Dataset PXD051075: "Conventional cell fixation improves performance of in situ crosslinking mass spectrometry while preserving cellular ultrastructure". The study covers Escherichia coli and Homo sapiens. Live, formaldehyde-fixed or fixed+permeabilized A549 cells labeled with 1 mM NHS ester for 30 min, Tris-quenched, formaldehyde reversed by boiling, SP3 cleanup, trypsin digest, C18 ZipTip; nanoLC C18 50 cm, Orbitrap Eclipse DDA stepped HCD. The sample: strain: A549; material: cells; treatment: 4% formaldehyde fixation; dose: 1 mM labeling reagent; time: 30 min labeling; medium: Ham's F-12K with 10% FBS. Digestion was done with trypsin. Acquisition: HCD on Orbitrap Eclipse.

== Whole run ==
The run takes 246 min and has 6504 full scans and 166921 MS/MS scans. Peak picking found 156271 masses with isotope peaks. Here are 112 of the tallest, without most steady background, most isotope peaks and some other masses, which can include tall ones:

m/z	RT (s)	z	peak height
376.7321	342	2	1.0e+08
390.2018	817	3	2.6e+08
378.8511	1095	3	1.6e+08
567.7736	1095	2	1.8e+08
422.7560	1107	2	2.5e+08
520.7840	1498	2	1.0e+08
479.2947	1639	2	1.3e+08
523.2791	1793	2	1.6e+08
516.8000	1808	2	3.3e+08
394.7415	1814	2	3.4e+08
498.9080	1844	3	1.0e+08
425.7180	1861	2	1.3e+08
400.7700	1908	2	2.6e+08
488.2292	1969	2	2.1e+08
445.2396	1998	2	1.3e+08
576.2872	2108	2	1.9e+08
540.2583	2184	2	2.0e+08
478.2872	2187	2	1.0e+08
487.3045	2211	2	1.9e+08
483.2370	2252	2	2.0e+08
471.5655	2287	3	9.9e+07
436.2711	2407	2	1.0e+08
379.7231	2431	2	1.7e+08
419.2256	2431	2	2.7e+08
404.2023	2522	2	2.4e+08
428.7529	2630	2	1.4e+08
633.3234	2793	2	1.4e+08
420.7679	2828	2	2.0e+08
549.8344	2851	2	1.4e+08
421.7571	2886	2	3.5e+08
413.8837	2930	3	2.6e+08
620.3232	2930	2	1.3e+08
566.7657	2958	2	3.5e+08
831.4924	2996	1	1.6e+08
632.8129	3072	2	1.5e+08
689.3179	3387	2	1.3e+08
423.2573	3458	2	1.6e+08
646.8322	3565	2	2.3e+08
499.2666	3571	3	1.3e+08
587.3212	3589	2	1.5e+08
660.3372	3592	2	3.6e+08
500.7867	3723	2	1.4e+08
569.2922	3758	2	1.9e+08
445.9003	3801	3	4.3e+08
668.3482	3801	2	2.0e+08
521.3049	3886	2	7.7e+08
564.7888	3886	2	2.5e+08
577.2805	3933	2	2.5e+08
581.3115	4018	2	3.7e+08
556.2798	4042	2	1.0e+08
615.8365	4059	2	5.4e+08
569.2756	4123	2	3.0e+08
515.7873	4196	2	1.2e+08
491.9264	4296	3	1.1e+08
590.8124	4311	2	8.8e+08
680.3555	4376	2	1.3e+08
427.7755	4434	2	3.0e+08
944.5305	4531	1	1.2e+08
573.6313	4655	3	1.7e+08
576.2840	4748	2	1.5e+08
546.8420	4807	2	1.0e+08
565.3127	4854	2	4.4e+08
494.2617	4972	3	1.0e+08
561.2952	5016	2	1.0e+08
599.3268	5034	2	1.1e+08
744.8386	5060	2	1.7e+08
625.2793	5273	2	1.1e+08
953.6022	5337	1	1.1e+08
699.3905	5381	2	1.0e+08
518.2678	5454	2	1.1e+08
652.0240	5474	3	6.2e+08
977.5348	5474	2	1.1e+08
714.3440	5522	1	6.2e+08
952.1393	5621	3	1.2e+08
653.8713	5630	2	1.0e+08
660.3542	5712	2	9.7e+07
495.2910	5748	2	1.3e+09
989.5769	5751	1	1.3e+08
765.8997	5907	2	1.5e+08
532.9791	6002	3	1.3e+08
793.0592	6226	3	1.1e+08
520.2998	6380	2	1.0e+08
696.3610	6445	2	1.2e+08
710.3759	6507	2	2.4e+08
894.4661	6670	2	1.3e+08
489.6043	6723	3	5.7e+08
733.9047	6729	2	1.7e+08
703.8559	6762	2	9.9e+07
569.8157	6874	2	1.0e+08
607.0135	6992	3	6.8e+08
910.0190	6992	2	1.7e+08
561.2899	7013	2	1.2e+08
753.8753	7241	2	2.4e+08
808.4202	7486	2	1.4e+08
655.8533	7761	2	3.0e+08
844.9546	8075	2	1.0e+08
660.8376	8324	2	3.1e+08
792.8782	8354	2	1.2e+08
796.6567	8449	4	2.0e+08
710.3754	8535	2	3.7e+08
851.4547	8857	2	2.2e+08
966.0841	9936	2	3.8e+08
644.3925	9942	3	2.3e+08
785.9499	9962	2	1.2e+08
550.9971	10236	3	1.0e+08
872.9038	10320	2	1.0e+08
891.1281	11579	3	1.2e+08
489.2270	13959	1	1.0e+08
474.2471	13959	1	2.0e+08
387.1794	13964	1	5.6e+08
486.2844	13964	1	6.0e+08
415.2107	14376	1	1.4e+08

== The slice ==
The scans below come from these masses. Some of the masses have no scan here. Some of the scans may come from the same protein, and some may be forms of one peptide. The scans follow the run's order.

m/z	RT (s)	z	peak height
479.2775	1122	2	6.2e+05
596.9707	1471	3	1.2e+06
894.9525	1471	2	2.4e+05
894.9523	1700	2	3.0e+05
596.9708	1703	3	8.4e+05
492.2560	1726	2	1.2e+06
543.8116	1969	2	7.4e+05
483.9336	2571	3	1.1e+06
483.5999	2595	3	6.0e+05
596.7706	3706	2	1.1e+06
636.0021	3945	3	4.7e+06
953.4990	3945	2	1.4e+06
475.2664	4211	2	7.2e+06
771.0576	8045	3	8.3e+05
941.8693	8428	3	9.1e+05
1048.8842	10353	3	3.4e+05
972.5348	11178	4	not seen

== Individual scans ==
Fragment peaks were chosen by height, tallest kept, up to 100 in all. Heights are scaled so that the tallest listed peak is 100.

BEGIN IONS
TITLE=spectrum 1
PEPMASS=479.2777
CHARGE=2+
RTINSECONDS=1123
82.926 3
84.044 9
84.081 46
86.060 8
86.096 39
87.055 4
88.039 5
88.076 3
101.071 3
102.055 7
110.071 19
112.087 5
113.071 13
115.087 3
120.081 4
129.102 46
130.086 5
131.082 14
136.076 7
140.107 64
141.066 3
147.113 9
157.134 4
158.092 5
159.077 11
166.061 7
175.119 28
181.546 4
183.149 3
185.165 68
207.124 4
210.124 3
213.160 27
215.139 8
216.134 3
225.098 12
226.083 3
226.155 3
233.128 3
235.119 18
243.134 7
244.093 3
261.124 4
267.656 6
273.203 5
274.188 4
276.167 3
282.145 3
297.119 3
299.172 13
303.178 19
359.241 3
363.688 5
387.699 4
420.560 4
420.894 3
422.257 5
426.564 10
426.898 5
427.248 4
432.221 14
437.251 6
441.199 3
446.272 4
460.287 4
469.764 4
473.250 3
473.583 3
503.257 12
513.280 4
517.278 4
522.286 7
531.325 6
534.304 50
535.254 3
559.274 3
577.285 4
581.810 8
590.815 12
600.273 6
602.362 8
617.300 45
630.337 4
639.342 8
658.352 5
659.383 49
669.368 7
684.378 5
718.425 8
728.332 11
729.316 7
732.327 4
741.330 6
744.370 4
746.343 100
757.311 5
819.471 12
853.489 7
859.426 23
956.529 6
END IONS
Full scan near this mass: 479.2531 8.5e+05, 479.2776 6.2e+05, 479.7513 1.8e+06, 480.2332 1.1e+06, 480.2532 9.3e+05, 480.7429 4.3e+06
Candidate peptides: {"NK(+56.03)GAAK(+56.03)TR": "40%", "none of these": "60%"}
Fragment assignments: 175.12 y1; 276.17 y2; 460.29 y3; 531.33 y4; 602.36 y5; 659.38 y6; 422.26 y7++; 299.17 b2; 158.09 y1-NH3; 282.15 b2-NH3; 87.06 a1; 112.09 immonium R-NH3

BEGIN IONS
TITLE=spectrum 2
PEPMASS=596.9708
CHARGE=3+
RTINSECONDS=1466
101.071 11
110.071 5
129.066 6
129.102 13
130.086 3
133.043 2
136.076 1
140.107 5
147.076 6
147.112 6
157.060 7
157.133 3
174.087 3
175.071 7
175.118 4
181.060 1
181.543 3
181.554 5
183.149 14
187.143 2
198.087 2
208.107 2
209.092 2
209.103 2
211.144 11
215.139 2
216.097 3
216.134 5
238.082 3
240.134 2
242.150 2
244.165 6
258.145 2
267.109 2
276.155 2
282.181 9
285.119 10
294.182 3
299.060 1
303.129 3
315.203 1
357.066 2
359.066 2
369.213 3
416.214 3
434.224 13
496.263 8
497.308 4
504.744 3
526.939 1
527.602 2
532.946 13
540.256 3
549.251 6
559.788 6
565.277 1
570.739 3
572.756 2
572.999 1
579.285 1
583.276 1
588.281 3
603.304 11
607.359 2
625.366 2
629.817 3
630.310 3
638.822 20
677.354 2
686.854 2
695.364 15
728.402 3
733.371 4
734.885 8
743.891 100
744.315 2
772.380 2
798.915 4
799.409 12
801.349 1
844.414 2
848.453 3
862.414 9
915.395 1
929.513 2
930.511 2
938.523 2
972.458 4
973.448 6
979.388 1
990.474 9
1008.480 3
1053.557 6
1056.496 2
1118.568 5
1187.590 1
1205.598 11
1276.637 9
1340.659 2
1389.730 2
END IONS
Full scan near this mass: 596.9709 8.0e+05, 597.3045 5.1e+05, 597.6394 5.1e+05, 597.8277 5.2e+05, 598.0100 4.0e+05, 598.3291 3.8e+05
Candidate peptides: {"SSQPLASKQEK(+56.03)DGTEK": "90%"}
Fragment assignments: 147.11 y1; 276.16 y2; 434.22 y4; 549.25 y5; 733.37 y6; 862.41 y7; 990.47 y8; 1118.57 y9; 559.79 y9++; 1205.60 y10; 603.30 y10++; 1276.64 y11; 638.82 y11++; 1389.73 y12; 695.36 y12++; 743.89 y13++; 496.26 y13+++; 175.07 b2; 303.13 b3; 129.10 y1-H2O; 130.09 y1-NH3; 258.15 y2-H2O; 416.21 y4-H2O; 209.10 y4-NH3++; 972.46 y8-H2O; 973.45 y8-NH3; 1187.59 y10-H2O; 629.82 y11-H2O++; 630.31 y11-NH3++; 686.85 y12-NH3++; 734.89 y13-H2O++; 798.92 y14-H2O++; 799.41 y14-NH3++; 157.06 b2-H2O; 285.12 b3-H2O; 147.08 a2; 183.15 int. PL-CO; 198.09 int. SQ-H2O; 211.14 int. PL; 216.10 int. SQ; 216.13 int. SK; 282.18 int. PLA; 369.21 int. PLAS; 497.31 int. PLASK; 625.37 int. PLASKQ; 101.07 immonium Q

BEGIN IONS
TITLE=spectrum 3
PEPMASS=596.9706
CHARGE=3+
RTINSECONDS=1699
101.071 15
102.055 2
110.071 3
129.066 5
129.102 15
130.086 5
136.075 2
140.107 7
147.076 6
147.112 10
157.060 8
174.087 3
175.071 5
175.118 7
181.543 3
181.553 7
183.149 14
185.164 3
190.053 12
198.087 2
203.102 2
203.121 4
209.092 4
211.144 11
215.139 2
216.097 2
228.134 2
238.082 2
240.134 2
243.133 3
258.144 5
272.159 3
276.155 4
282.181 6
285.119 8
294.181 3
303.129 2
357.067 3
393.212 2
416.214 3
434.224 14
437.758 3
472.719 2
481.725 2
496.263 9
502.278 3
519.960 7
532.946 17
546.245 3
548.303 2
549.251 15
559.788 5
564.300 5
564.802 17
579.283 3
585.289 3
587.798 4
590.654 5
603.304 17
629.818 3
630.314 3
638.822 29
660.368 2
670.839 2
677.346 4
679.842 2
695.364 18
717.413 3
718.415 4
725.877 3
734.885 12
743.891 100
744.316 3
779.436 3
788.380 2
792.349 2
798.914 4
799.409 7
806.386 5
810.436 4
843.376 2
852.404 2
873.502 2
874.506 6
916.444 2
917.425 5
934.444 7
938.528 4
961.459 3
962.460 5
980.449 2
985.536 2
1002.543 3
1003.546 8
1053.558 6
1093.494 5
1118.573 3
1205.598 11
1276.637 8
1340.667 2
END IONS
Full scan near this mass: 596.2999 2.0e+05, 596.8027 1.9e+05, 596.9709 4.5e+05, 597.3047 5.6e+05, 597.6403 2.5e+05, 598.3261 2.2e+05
The same precursor as scan 2, but 4 min later. A modification may sit on another residue here, which would move the fragments between the two sites. Recurring here: scan 2's y9++, y10, y10++, y11, y11++, y12++, y13++ and y13+++.
Candidate peptides: {"SSQPLASK(+56.03)QEKDGTEK": "90%"}
Fragment assignments: 147.11 y1; 276.16 y2; 434.22 y4; 549.25 y5; 677.35 y6; 806.39 y7; 934.44 y8; 1118.57 y9; 559.79 y9++; 1205.60 y10; 603.30 y10++; 1276.64 y11; 638.82 y11++; 695.36 y12++; 743.89 y13++; 496.26 y13+++; 175.07 b2; 303.13 b3; 129.10 y1-H2O; 130.09 y1-NH3; 258.14 y2-H2O; 416.21 y4-H2O; 788.38 y7-H2O; 916.44 y8-H2O; 917.43 y8-NH3; 629.82 y11-H2O++; 630.31 y11-NH3++; 734.89 y13-H2O++; 798.91 y14-H2O++; 799.41 y14-NH3++; 157.06 b2-H2O; 285.12 b3-H2O; 147.08 a2; 183.15 int. PL-CO; 198.09 int. SQ-H2O; 211.14 int. PL; 216.10 int. SQ; 272.16 int. SK(+56.03); 282.18 int. PLA; 101.07 immonium Q; 102.06 immonium E

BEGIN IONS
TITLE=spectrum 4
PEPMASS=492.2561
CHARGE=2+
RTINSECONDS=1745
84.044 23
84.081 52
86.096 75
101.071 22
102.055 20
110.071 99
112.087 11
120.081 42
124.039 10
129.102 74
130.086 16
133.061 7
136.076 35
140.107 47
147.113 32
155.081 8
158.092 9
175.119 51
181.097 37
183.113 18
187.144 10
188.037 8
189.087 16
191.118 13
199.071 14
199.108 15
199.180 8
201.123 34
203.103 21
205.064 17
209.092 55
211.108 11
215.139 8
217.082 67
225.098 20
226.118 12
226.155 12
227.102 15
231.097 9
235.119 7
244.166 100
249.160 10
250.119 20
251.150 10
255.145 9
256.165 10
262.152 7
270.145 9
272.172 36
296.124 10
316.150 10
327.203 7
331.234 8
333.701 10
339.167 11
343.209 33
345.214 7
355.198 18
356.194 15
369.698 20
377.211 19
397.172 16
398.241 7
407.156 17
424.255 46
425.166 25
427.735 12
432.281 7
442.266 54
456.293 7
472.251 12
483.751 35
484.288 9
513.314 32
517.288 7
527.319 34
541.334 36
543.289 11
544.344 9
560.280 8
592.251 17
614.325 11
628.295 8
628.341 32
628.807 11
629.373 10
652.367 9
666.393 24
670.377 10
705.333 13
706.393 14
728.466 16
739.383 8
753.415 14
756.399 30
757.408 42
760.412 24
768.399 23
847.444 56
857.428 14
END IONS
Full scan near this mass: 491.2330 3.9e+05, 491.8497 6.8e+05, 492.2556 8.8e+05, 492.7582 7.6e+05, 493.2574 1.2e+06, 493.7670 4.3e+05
Candidate peptides: {"EPSEVPTPK": "99%"}
Fragment assignments: 147.11 y1; 244.17 y2; 345.21 y3; 442.27 y4; 541.33 y5; 670.38 y6; 757.41 y7; 427.74 y8++; 227.10 b2; 129.10 y1-H2O; 130.09 y1-NH3; 226.16 y2-H2O; 327.20 y3-H2O; 424.26 y4-H2O; 652.37 y6-H2O; 209.09 b2-H2O; 296.12 b3-H2O; 425.17 b4-H2O; 102.06 a1; 199.11 a2; 316.15 int. SEV; 84.04 immonium E-H2O; 84.08 immonium K-NH3

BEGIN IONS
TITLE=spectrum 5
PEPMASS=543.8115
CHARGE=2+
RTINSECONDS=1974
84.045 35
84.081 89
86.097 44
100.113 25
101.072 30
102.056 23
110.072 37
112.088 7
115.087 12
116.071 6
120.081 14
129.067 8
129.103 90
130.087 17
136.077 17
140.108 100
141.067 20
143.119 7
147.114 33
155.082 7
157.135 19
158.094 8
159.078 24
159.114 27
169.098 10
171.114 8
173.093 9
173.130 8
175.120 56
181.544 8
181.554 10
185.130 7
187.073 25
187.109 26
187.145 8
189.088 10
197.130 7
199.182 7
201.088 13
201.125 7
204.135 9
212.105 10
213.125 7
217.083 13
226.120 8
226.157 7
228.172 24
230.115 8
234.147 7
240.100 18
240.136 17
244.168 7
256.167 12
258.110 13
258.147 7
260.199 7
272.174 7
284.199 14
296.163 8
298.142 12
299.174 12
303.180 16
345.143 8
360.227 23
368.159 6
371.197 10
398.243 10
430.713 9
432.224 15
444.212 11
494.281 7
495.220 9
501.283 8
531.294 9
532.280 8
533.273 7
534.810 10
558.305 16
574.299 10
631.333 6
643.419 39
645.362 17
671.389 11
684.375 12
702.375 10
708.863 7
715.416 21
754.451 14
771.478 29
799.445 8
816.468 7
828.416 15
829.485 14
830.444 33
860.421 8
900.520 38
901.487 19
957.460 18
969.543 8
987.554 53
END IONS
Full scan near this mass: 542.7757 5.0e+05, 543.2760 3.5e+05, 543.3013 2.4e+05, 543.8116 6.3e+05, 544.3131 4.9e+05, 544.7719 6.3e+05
Candidate peptides: {"VSEQVK(+56.03)NVK": "90%"}
Fragment assignments: 147.11 y1; 360.23 y3; 643.42 y5; 771.48 y6; 900.52 y7; 987.55 y8; 494.28 y8++; 187.11 b2; 444.21 b4; 129.10 y1-H2O; 130.09 y1-NH3; 228.17 y2-H2O; 754.45 y6-NH3; 969.54 y8-H2O; 169.10 b2-H2O; 298.14 b3-H2O; 159.11 a2; 534.81 p-H2O++; 345.14 int. SEQ; 398.24 int. VK(+56.03)N; 84.05 immonium E-H2O; 84.08 immonium K-NH3; 101.07 immonium Q; 102.06 immonium E

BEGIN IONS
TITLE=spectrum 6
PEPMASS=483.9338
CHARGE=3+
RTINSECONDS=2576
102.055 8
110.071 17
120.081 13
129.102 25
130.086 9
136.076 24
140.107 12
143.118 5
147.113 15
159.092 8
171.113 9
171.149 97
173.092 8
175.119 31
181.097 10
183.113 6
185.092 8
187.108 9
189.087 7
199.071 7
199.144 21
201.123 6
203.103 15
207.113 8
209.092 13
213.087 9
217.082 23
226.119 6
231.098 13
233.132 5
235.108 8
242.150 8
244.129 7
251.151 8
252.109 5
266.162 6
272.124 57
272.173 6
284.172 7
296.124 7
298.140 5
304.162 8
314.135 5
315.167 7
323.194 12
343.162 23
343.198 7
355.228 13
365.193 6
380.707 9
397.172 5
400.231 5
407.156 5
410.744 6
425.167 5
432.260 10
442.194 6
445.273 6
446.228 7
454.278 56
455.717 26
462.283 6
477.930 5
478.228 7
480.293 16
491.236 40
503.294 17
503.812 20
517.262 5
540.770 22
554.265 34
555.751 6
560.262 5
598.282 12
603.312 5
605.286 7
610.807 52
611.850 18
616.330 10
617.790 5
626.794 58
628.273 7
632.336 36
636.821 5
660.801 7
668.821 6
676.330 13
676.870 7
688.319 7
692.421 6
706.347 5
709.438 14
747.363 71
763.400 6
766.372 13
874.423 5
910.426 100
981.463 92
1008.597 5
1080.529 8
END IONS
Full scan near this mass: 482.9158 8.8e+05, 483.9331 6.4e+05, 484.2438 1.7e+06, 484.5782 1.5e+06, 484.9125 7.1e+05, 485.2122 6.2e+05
Candidate peptides: {"EPSEVPTPK(+56.03)RPR selected as M+1": "40%", "none of these": "60%"}
Fragment assignments: 175.12 y1; 272.17 y2; 355.23 y5++; 454.28 y7++; 503.81 y8++; 611.85 y10++; 314.14 b3; 692.42 y5-NH3; 445.27 y7-H2O++; 209.09 b2-H2O; 296.12 b3-H2O; 425.17 b4-H2O; 102.06 a1; 477.93 p-NH3+++

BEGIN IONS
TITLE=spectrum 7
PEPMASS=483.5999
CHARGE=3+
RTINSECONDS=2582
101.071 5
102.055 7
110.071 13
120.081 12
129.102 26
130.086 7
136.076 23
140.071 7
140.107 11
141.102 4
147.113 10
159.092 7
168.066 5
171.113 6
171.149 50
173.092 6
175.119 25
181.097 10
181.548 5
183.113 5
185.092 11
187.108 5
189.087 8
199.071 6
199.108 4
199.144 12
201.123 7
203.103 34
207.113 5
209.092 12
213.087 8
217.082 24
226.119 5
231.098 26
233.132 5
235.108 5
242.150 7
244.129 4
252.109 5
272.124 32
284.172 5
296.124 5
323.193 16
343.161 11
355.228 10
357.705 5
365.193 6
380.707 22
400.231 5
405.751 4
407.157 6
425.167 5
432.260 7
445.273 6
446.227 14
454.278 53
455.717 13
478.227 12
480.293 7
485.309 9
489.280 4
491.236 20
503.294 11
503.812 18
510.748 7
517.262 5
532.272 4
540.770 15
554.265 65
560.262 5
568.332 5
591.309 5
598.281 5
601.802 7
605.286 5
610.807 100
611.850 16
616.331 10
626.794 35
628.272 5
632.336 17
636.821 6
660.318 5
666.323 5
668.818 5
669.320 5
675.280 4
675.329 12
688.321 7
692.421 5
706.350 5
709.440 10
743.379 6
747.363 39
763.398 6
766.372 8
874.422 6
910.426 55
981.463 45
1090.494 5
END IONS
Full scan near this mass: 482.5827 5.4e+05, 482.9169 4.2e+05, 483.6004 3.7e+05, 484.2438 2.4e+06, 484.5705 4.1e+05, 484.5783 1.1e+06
Candidate peptides: {"EPSEVPTPK(+56.03)RPR": "35%", "none of these": "65%"}
Fragment assignments: 175.12 y1; 709.44 y5; 355.23 y5++; 405.75 y6++; 454.28 y7++; 503.81 y8++; 568.33 y9++; 611.85 y10++; 692.42 y5-NH3; 445.27 y7-H2O++; 209.09 b2-H2O; 296.12 b3-H2O; 425.17 b4-H2O; 102.06 a1; 199.11 a2

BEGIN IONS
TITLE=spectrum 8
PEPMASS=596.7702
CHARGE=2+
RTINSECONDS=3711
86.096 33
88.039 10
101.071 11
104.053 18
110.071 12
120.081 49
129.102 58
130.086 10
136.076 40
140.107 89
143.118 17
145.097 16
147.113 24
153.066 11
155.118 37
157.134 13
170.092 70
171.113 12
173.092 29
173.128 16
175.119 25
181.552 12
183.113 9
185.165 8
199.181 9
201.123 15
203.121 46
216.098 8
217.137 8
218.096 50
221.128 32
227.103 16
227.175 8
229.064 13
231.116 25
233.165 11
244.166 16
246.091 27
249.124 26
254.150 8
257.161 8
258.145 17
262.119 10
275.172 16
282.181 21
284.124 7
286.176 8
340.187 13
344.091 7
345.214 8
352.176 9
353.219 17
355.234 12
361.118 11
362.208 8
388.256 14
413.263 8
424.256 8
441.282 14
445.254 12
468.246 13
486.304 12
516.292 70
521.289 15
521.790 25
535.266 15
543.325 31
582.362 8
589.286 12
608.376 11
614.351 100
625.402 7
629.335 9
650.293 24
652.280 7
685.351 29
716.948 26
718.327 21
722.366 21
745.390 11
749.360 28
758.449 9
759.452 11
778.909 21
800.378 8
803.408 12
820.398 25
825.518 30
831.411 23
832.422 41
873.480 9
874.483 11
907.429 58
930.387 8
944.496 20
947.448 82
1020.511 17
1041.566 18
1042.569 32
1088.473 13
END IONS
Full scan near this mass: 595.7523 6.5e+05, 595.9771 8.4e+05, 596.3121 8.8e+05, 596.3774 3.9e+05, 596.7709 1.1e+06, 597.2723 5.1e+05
Candidate peptides: {"NMDSMPELQK": "99%"}
Fragment assignments: 147.11 y1; 275.17 y2; 388.26 y3; 614.35 y5; 745.39 y6; 832.42 y7; 947.45 y8; 246.09 b2; 361.12 b3; 129.10 y1-H2O; 130.09 y1-NH3; 257.16 y2-H2O; 258.15 y2-NH3; 229.06 b2-NH3; 344.09 b3-NH3; 218.10 a2; 340.19 int. PEL; 468.25 int. PELQ; 86.10 immonium L/I; 88.04 immonium D; 101.07 immonium Q; 104.05 immonium M
Apparently also in the isolation window: VMLGETNPADSKPGTIR, 3+, precursor 595.98. Ions: 175.12 y1; 231.12 b2; 543.33 y5; 758.45 y7; 873.48 y8; 1041.57 y10

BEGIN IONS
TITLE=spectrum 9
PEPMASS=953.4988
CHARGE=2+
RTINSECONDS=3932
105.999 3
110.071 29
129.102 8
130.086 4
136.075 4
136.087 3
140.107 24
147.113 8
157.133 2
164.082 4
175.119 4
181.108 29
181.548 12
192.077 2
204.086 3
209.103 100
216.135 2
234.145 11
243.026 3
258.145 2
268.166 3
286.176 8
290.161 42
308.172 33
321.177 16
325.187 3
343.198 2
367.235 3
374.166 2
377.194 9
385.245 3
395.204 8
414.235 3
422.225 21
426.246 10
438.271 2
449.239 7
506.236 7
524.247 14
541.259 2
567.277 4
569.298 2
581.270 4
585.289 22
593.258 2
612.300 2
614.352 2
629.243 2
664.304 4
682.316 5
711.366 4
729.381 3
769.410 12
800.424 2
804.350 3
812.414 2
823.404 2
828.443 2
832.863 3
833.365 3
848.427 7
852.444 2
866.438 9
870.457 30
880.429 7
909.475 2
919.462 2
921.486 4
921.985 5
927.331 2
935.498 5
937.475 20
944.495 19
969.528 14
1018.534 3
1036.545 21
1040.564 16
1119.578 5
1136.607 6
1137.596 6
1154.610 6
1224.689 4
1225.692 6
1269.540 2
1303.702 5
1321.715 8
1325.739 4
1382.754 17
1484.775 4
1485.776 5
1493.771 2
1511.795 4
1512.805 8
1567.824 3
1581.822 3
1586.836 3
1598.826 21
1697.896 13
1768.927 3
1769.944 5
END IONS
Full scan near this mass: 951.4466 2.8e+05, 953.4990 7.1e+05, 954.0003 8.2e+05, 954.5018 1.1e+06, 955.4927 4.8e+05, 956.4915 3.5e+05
Candidate peptides: {"HAVSEGTK(+56.03)AVTK(+56.03)YTSSK": "90%"}
Fragment assignments: 147.11 y1; 234.15 y2; 321.18 y3; 422.23 y4; 585.29 y5; 769.41 y6; 870.46 y7; 969.53 y8; 1040.56 y9; 1224.69 y10; 1325.74 y11; 1382.75 y12; 1511.80 y13; 1598.83 y14; 1697.90 y15; 1768.93 y16; 209.10 b2; 308.17 b3; 395.20 b4; 524.25 b5; 581.27 b6; 682.32 b7; 866.44 b8; 937.48 b9; 1036.55 b10; 1137.60 b11; 569.30 b11++; 1321.72 b12; 1484.78 b13; 129.10 y1-H2O; 130.09 y1-NH3; 216.14 y2-H2O; 567.28 y5-H2O; 852.44 y7-H2O; 290.16 b3-H2O; 377.19 b4-H2O; 506.24 b5-H2O; 664.30 b7-H2O; 848.43 b8-H2O; 919.46 b9-H2O; 1018.53 b10-H2O; 1119.58 b11-H2O; 1303.70 b12-H2O; 1567.82 b14-H2O; 181.11 a2; 909.48 a9; 944.50 p-H2O++; 258.15 int. AVS; 268.17 int. TK(+56.03)-H2O; 286.18 int. TK(+56.03); 325.19 int. GTK(+56.03)-H2O; 343.20 int. GTK(+56.03); 367.24 int. VTK(+56.03)-H2O; 385.25 int. VTK(+56.03); 414.24 int. GTK(+56.03)A; 449.24 int. TK(+56.03)Y; 110.07 immonium H; 136.08 immonium Y; 1485.78 b13 isotope; 1769.94 y16 isotope

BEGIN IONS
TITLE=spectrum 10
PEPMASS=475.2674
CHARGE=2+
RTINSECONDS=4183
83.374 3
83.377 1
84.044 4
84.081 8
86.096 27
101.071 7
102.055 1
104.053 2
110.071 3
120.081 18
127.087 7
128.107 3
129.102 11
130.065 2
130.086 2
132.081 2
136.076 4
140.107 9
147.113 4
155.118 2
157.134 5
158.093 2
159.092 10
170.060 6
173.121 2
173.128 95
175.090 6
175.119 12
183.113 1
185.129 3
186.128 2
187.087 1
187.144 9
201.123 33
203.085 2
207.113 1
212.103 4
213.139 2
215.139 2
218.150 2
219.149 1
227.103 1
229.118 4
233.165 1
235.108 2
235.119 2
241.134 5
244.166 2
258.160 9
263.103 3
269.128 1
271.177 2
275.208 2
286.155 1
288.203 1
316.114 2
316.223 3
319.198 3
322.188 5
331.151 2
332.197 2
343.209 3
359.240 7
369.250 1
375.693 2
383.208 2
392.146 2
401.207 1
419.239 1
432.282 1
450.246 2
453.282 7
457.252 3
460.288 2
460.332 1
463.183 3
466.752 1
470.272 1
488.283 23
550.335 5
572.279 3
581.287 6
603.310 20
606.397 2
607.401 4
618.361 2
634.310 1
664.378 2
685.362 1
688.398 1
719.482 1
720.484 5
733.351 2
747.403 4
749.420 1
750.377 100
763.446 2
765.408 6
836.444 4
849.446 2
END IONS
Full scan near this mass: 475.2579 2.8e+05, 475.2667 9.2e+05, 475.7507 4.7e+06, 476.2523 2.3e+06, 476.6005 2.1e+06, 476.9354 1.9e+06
Candidate peptides: {"LAK(+56.03)MQFR": "75%", "none of these": "25%"}
Fragment assignments: 175.12 y1; 322.19 y2; 450.25 y3; 581.29 y4; 765.41 y5; 383.21 y5++; 836.44 y6; 185.13 b2; 369.25 b3; 158.09 y1-NH3; 157.13 a2; 466.75 p-NH3++; 84.04 immonium Q-NH3; 86.10 immonium L/I; 101.07 immonium Q; 104.05 immonium M; 120.08 immonium F

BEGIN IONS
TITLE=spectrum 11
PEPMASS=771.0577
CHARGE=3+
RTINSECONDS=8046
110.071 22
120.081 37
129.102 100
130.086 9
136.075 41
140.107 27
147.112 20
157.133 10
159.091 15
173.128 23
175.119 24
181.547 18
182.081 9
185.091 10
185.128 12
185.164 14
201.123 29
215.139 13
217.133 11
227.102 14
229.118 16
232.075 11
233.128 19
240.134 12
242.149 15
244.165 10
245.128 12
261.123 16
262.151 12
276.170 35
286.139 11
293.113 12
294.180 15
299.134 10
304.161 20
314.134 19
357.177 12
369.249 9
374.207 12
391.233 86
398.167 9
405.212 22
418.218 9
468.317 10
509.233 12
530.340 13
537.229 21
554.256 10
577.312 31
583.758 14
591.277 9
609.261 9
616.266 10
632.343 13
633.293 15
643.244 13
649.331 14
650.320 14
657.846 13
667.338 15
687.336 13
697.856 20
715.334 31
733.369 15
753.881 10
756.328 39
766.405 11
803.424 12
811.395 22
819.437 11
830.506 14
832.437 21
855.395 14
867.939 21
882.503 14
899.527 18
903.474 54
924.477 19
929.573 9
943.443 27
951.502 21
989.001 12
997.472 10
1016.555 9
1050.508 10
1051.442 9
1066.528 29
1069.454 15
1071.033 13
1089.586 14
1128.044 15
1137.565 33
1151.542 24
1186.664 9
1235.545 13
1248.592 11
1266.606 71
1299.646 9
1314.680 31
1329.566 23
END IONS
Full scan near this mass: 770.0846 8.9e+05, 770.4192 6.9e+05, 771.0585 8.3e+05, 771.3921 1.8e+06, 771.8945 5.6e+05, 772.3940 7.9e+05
Candidate peptides: {"QGN(+0.98)GPVLVC(+57.02)APSNIAVDQLTEK": "90%"}
Fragment assignments: 147.11 y1; 733.37 y6; 832.44 y7; 903.47 y8; 1016.56 y9; 1314.68 y12; 657.85 y12++; 554.26 b6; 667.34 b7; 766.41 b8; 997.47 b10; 129.10 y1-H2O; 130.09 y1-NH3; 537.23 b6-NH3; 649.33 b7-H2O

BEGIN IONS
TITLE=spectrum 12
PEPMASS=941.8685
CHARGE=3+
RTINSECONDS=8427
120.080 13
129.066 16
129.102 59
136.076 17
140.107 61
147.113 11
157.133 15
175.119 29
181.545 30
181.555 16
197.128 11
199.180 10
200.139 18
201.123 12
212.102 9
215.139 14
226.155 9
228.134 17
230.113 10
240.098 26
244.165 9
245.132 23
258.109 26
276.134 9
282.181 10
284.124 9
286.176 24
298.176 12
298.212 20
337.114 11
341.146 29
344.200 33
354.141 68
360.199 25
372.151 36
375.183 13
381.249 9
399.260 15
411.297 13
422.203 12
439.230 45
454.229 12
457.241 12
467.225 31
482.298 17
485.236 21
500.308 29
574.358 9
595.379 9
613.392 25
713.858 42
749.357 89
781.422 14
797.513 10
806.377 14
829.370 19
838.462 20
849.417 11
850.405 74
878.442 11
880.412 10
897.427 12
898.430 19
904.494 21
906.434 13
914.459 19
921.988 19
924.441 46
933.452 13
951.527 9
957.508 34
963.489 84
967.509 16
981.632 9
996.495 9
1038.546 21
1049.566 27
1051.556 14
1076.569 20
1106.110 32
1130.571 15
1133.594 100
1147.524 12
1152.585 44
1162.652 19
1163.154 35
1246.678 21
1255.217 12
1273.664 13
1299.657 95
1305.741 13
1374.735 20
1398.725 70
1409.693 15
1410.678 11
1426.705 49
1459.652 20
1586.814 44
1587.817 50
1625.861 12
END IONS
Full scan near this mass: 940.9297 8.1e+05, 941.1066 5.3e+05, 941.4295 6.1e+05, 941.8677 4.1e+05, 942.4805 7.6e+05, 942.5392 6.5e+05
Candidate peptides: {"ITTK(+56.03)LLK(+56.03)AGAKPDQIGIITPYEGQR": "90%"}
Fragment assignments: 175.12 y1; 360.20 y3; 749.36 y6; 375.18 y6++; 850.41 y7; 963.49 y8; 1076.57 y9; 1133.59 y10; 1246.68 y11; 1374.74 y12; 1586.81 y14; 921.99 y17++; 957.51 y18++; 1049.57 y19++; 1106.11 y20++; 1162.65 y21++; 215.14 b2; 500.31 b4; 613.39 b5; 981.63 b8; 197.13 b2-H2O; 298.18 b3-H2O; 482.30 b4-H2O; 595.38 b5-H2O; 341.15 int. PDQ; 381.25 int. TK(+56.03)L-H2O; 399.26 int. TK(+56.03)L; 411.30 int. K(+56.03)LL; 454.23 int. PDQI; 136.08 immonium Y; 1163.15 y21++ isotope; 1587.82 y14 isotope

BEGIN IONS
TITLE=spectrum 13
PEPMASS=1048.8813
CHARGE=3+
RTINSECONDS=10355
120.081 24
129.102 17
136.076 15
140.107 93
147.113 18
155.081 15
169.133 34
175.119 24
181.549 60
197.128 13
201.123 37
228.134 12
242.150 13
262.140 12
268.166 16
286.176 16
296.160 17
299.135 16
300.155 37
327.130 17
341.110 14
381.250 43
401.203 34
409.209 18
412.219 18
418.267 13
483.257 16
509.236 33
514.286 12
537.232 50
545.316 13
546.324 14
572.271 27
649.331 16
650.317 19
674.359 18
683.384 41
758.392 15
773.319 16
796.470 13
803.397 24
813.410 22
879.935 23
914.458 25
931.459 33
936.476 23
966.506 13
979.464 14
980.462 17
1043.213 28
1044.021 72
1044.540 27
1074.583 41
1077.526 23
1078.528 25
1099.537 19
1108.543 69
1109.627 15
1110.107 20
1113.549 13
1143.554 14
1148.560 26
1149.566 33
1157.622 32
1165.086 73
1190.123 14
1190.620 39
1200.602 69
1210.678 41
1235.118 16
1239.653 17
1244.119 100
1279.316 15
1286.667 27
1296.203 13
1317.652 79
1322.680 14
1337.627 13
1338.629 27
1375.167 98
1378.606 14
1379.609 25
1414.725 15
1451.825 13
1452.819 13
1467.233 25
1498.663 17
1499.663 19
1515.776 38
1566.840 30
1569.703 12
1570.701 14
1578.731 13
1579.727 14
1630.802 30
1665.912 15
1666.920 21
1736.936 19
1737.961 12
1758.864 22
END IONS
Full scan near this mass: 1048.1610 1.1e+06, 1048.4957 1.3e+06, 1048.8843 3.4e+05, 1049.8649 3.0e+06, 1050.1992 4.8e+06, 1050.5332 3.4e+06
Relative to scan 11, the neutral mass is about 833.47 Da heavier. Recurring here: that scan's y1. Moved by the same mass, divided by the ion's charge: scan 11's y6 to 1566.84 (y13 here), y7 to 1665.91 (y14 here), y8 to 1736.94 (y15 here), y12++ to 1074.58 (y19++ here).
Candidate peptides: {"QGN(+0.98)GPVLVC(+57.02)APSNIAVDQLTEK(+56.03)IHQTGLK": "90%"}
Fragment assignments: 147.11 y1; 418.27 y4; 546.32 y5; 683.38 y6; 796.47 y7; 1109.63 y9; 1210.68 y10; 1451.83 y12; 1566.84 y13; 1665.91 y14; 1736.94 y15; 1074.58 y19++; 1110.11 y20++; 1190.12 y21++; 1239.65 y22++; 1296.20 y23++; 1414.73 b26++; 129.10 y1-H2O; 201.12 y4-NH3++; 341.11 b4-NH3; 537.23 b6-NH3; 649.33 b7-H2O; 650.32 b7-NH3; 979.46 b10-H2O; 980.46 b10-NH3; 1043.21 p-NH3+++; 299.14 int. PSN; 327.13 int. GN(+0.98)GP; 412.22 int. PSNI; 483.26 int. PSNIA; 1452.82 y12 isotope; 1666.92 y14 isotope

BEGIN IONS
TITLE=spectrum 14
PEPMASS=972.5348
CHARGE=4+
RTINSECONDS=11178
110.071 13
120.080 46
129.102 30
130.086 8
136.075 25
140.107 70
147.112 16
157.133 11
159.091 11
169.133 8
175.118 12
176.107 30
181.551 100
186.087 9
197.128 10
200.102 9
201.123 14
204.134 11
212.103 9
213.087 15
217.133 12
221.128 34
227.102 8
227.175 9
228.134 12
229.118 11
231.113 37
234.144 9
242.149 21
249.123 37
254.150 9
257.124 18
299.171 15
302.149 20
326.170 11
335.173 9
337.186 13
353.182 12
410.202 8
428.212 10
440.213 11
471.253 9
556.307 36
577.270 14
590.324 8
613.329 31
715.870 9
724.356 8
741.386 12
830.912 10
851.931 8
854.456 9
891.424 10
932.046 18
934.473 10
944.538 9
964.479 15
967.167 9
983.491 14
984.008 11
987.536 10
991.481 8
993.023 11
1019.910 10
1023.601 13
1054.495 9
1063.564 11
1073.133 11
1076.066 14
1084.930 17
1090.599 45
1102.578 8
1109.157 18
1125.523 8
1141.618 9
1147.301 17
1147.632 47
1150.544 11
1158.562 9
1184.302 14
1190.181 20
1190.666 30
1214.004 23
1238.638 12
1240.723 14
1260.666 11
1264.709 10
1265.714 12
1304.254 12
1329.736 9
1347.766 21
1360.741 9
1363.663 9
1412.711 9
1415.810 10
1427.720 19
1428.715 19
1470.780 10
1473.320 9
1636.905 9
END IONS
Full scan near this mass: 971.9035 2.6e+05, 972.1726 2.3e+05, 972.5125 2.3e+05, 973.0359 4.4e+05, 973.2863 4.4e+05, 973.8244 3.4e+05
Candidate peptides: {"FTAQGLPDLNHSQVYAVK(+56.03)TVLQRPLSLIQGPPGTGK": "30%", "none of these": "70%"}
Fragment assignments: 147.11 y1; 204.13 y2; 556.31 y6; 613.33 y7; 741.39 y8; 1264.71 y13; 1023.60 y19++; 1073.13 y20++; 1190.18 y22++; 1415.81 y26++; 1019.91 y28+++; 1090.60 y30+++; 1147.30 y32+++; 249.12 b2; 1360.74 b24++; 129.10 y1-H2O; 130.09 y1-NH3; 724.36 y8-NH3; 231.11 b2-H2O; 302.15 b3-H2O; 221.13 a2; 257.12 int. AQG; 299.17 int. QGL; 326.17 int. LPD; 353.18 int. PPGT; 410.20 int. PPGTG; 440.21 int. PDLN; 577.27 int. PDLNH; 110.07 immonium H; 120.08 immonium F; 136.08 immonium Y; 1147.63 y32+++ isotope; 1265.71 y13 isotope

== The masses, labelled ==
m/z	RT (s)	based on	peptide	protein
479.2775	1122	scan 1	NK(+56.03)GAAK(+56.03)TR (only a guess)	HMGA1, if the peptide is right
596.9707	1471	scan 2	SSQPLASKQEK(+56.03)DGTEK	HMGA1
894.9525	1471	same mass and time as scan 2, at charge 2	SSQPLASKQEK(+56.03)DGTEK	HMGA1
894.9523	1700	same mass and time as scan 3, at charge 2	SSQPLASK(+56.03)QEKDGTEK	HMGA1
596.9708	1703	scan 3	SSQPLASK(+56.03)QEKDGTEK	HMGA1
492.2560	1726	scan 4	EPSEVPTPK	HMGA1
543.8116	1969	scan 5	VSEQVK(+56.03)NVK	FKBP3
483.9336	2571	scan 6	EPSEVPTPK(+56.03)RPR selected as M+1 (only a guess)	HMGA1, if the peptide is right
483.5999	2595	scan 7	EPSEVPTPK(+56.03)RPR (only a guess)	HMGA1, if the peptide is right
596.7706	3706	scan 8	NMDSMPELQK	UPF1
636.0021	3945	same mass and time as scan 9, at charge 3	HAVSEGTK(+56.03)AVTK(+56.03)YTSSK	H2BC4 (or a close relative)
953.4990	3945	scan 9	HAVSEGTK(+56.03)AVTK(+56.03)YTSSK	H2BC4 (or a close relative)
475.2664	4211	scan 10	LAK(+56.03)MQFR (uncertain)	UPF1, if the peptide is right
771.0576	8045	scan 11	QGN(+0.98)GPVLVC(+57.02)APSNIAVDQLTEK	UPF1
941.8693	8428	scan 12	ITTK(+56.03)LLK(+56.03)AGAKPDQIGIITPYEGQR	UPF1
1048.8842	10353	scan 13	QGN(+0.98)GPVLVC(+57.02)APSNIAVDQLTEK(+56.03)IHQTGLK	UPF1
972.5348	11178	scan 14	FTAQGLPDLNHSQVYAVK(+56.03)TVLQRPLSLIQGPPGTGK (only a guess)	UPF1, if the peptide is right

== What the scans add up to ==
- Scans 2, 3 and 4: 2 peptides of High mobility group protein HMG-I/HMG-Y (HMGA1, P17096). These scans cover residues 8-23 and 47-55 of its 107 residues. Scans 1, 6 and 7 may belong here too.
- Scans 8, 11, 12 and 13: 4 peptides of Regulator of nonsense transcripts 1 (UPF1, Q92900). These scans cover residues 523-551, 578-587 and 787-811 of its 1129 residues. Scans 10 and 14 may belong here too.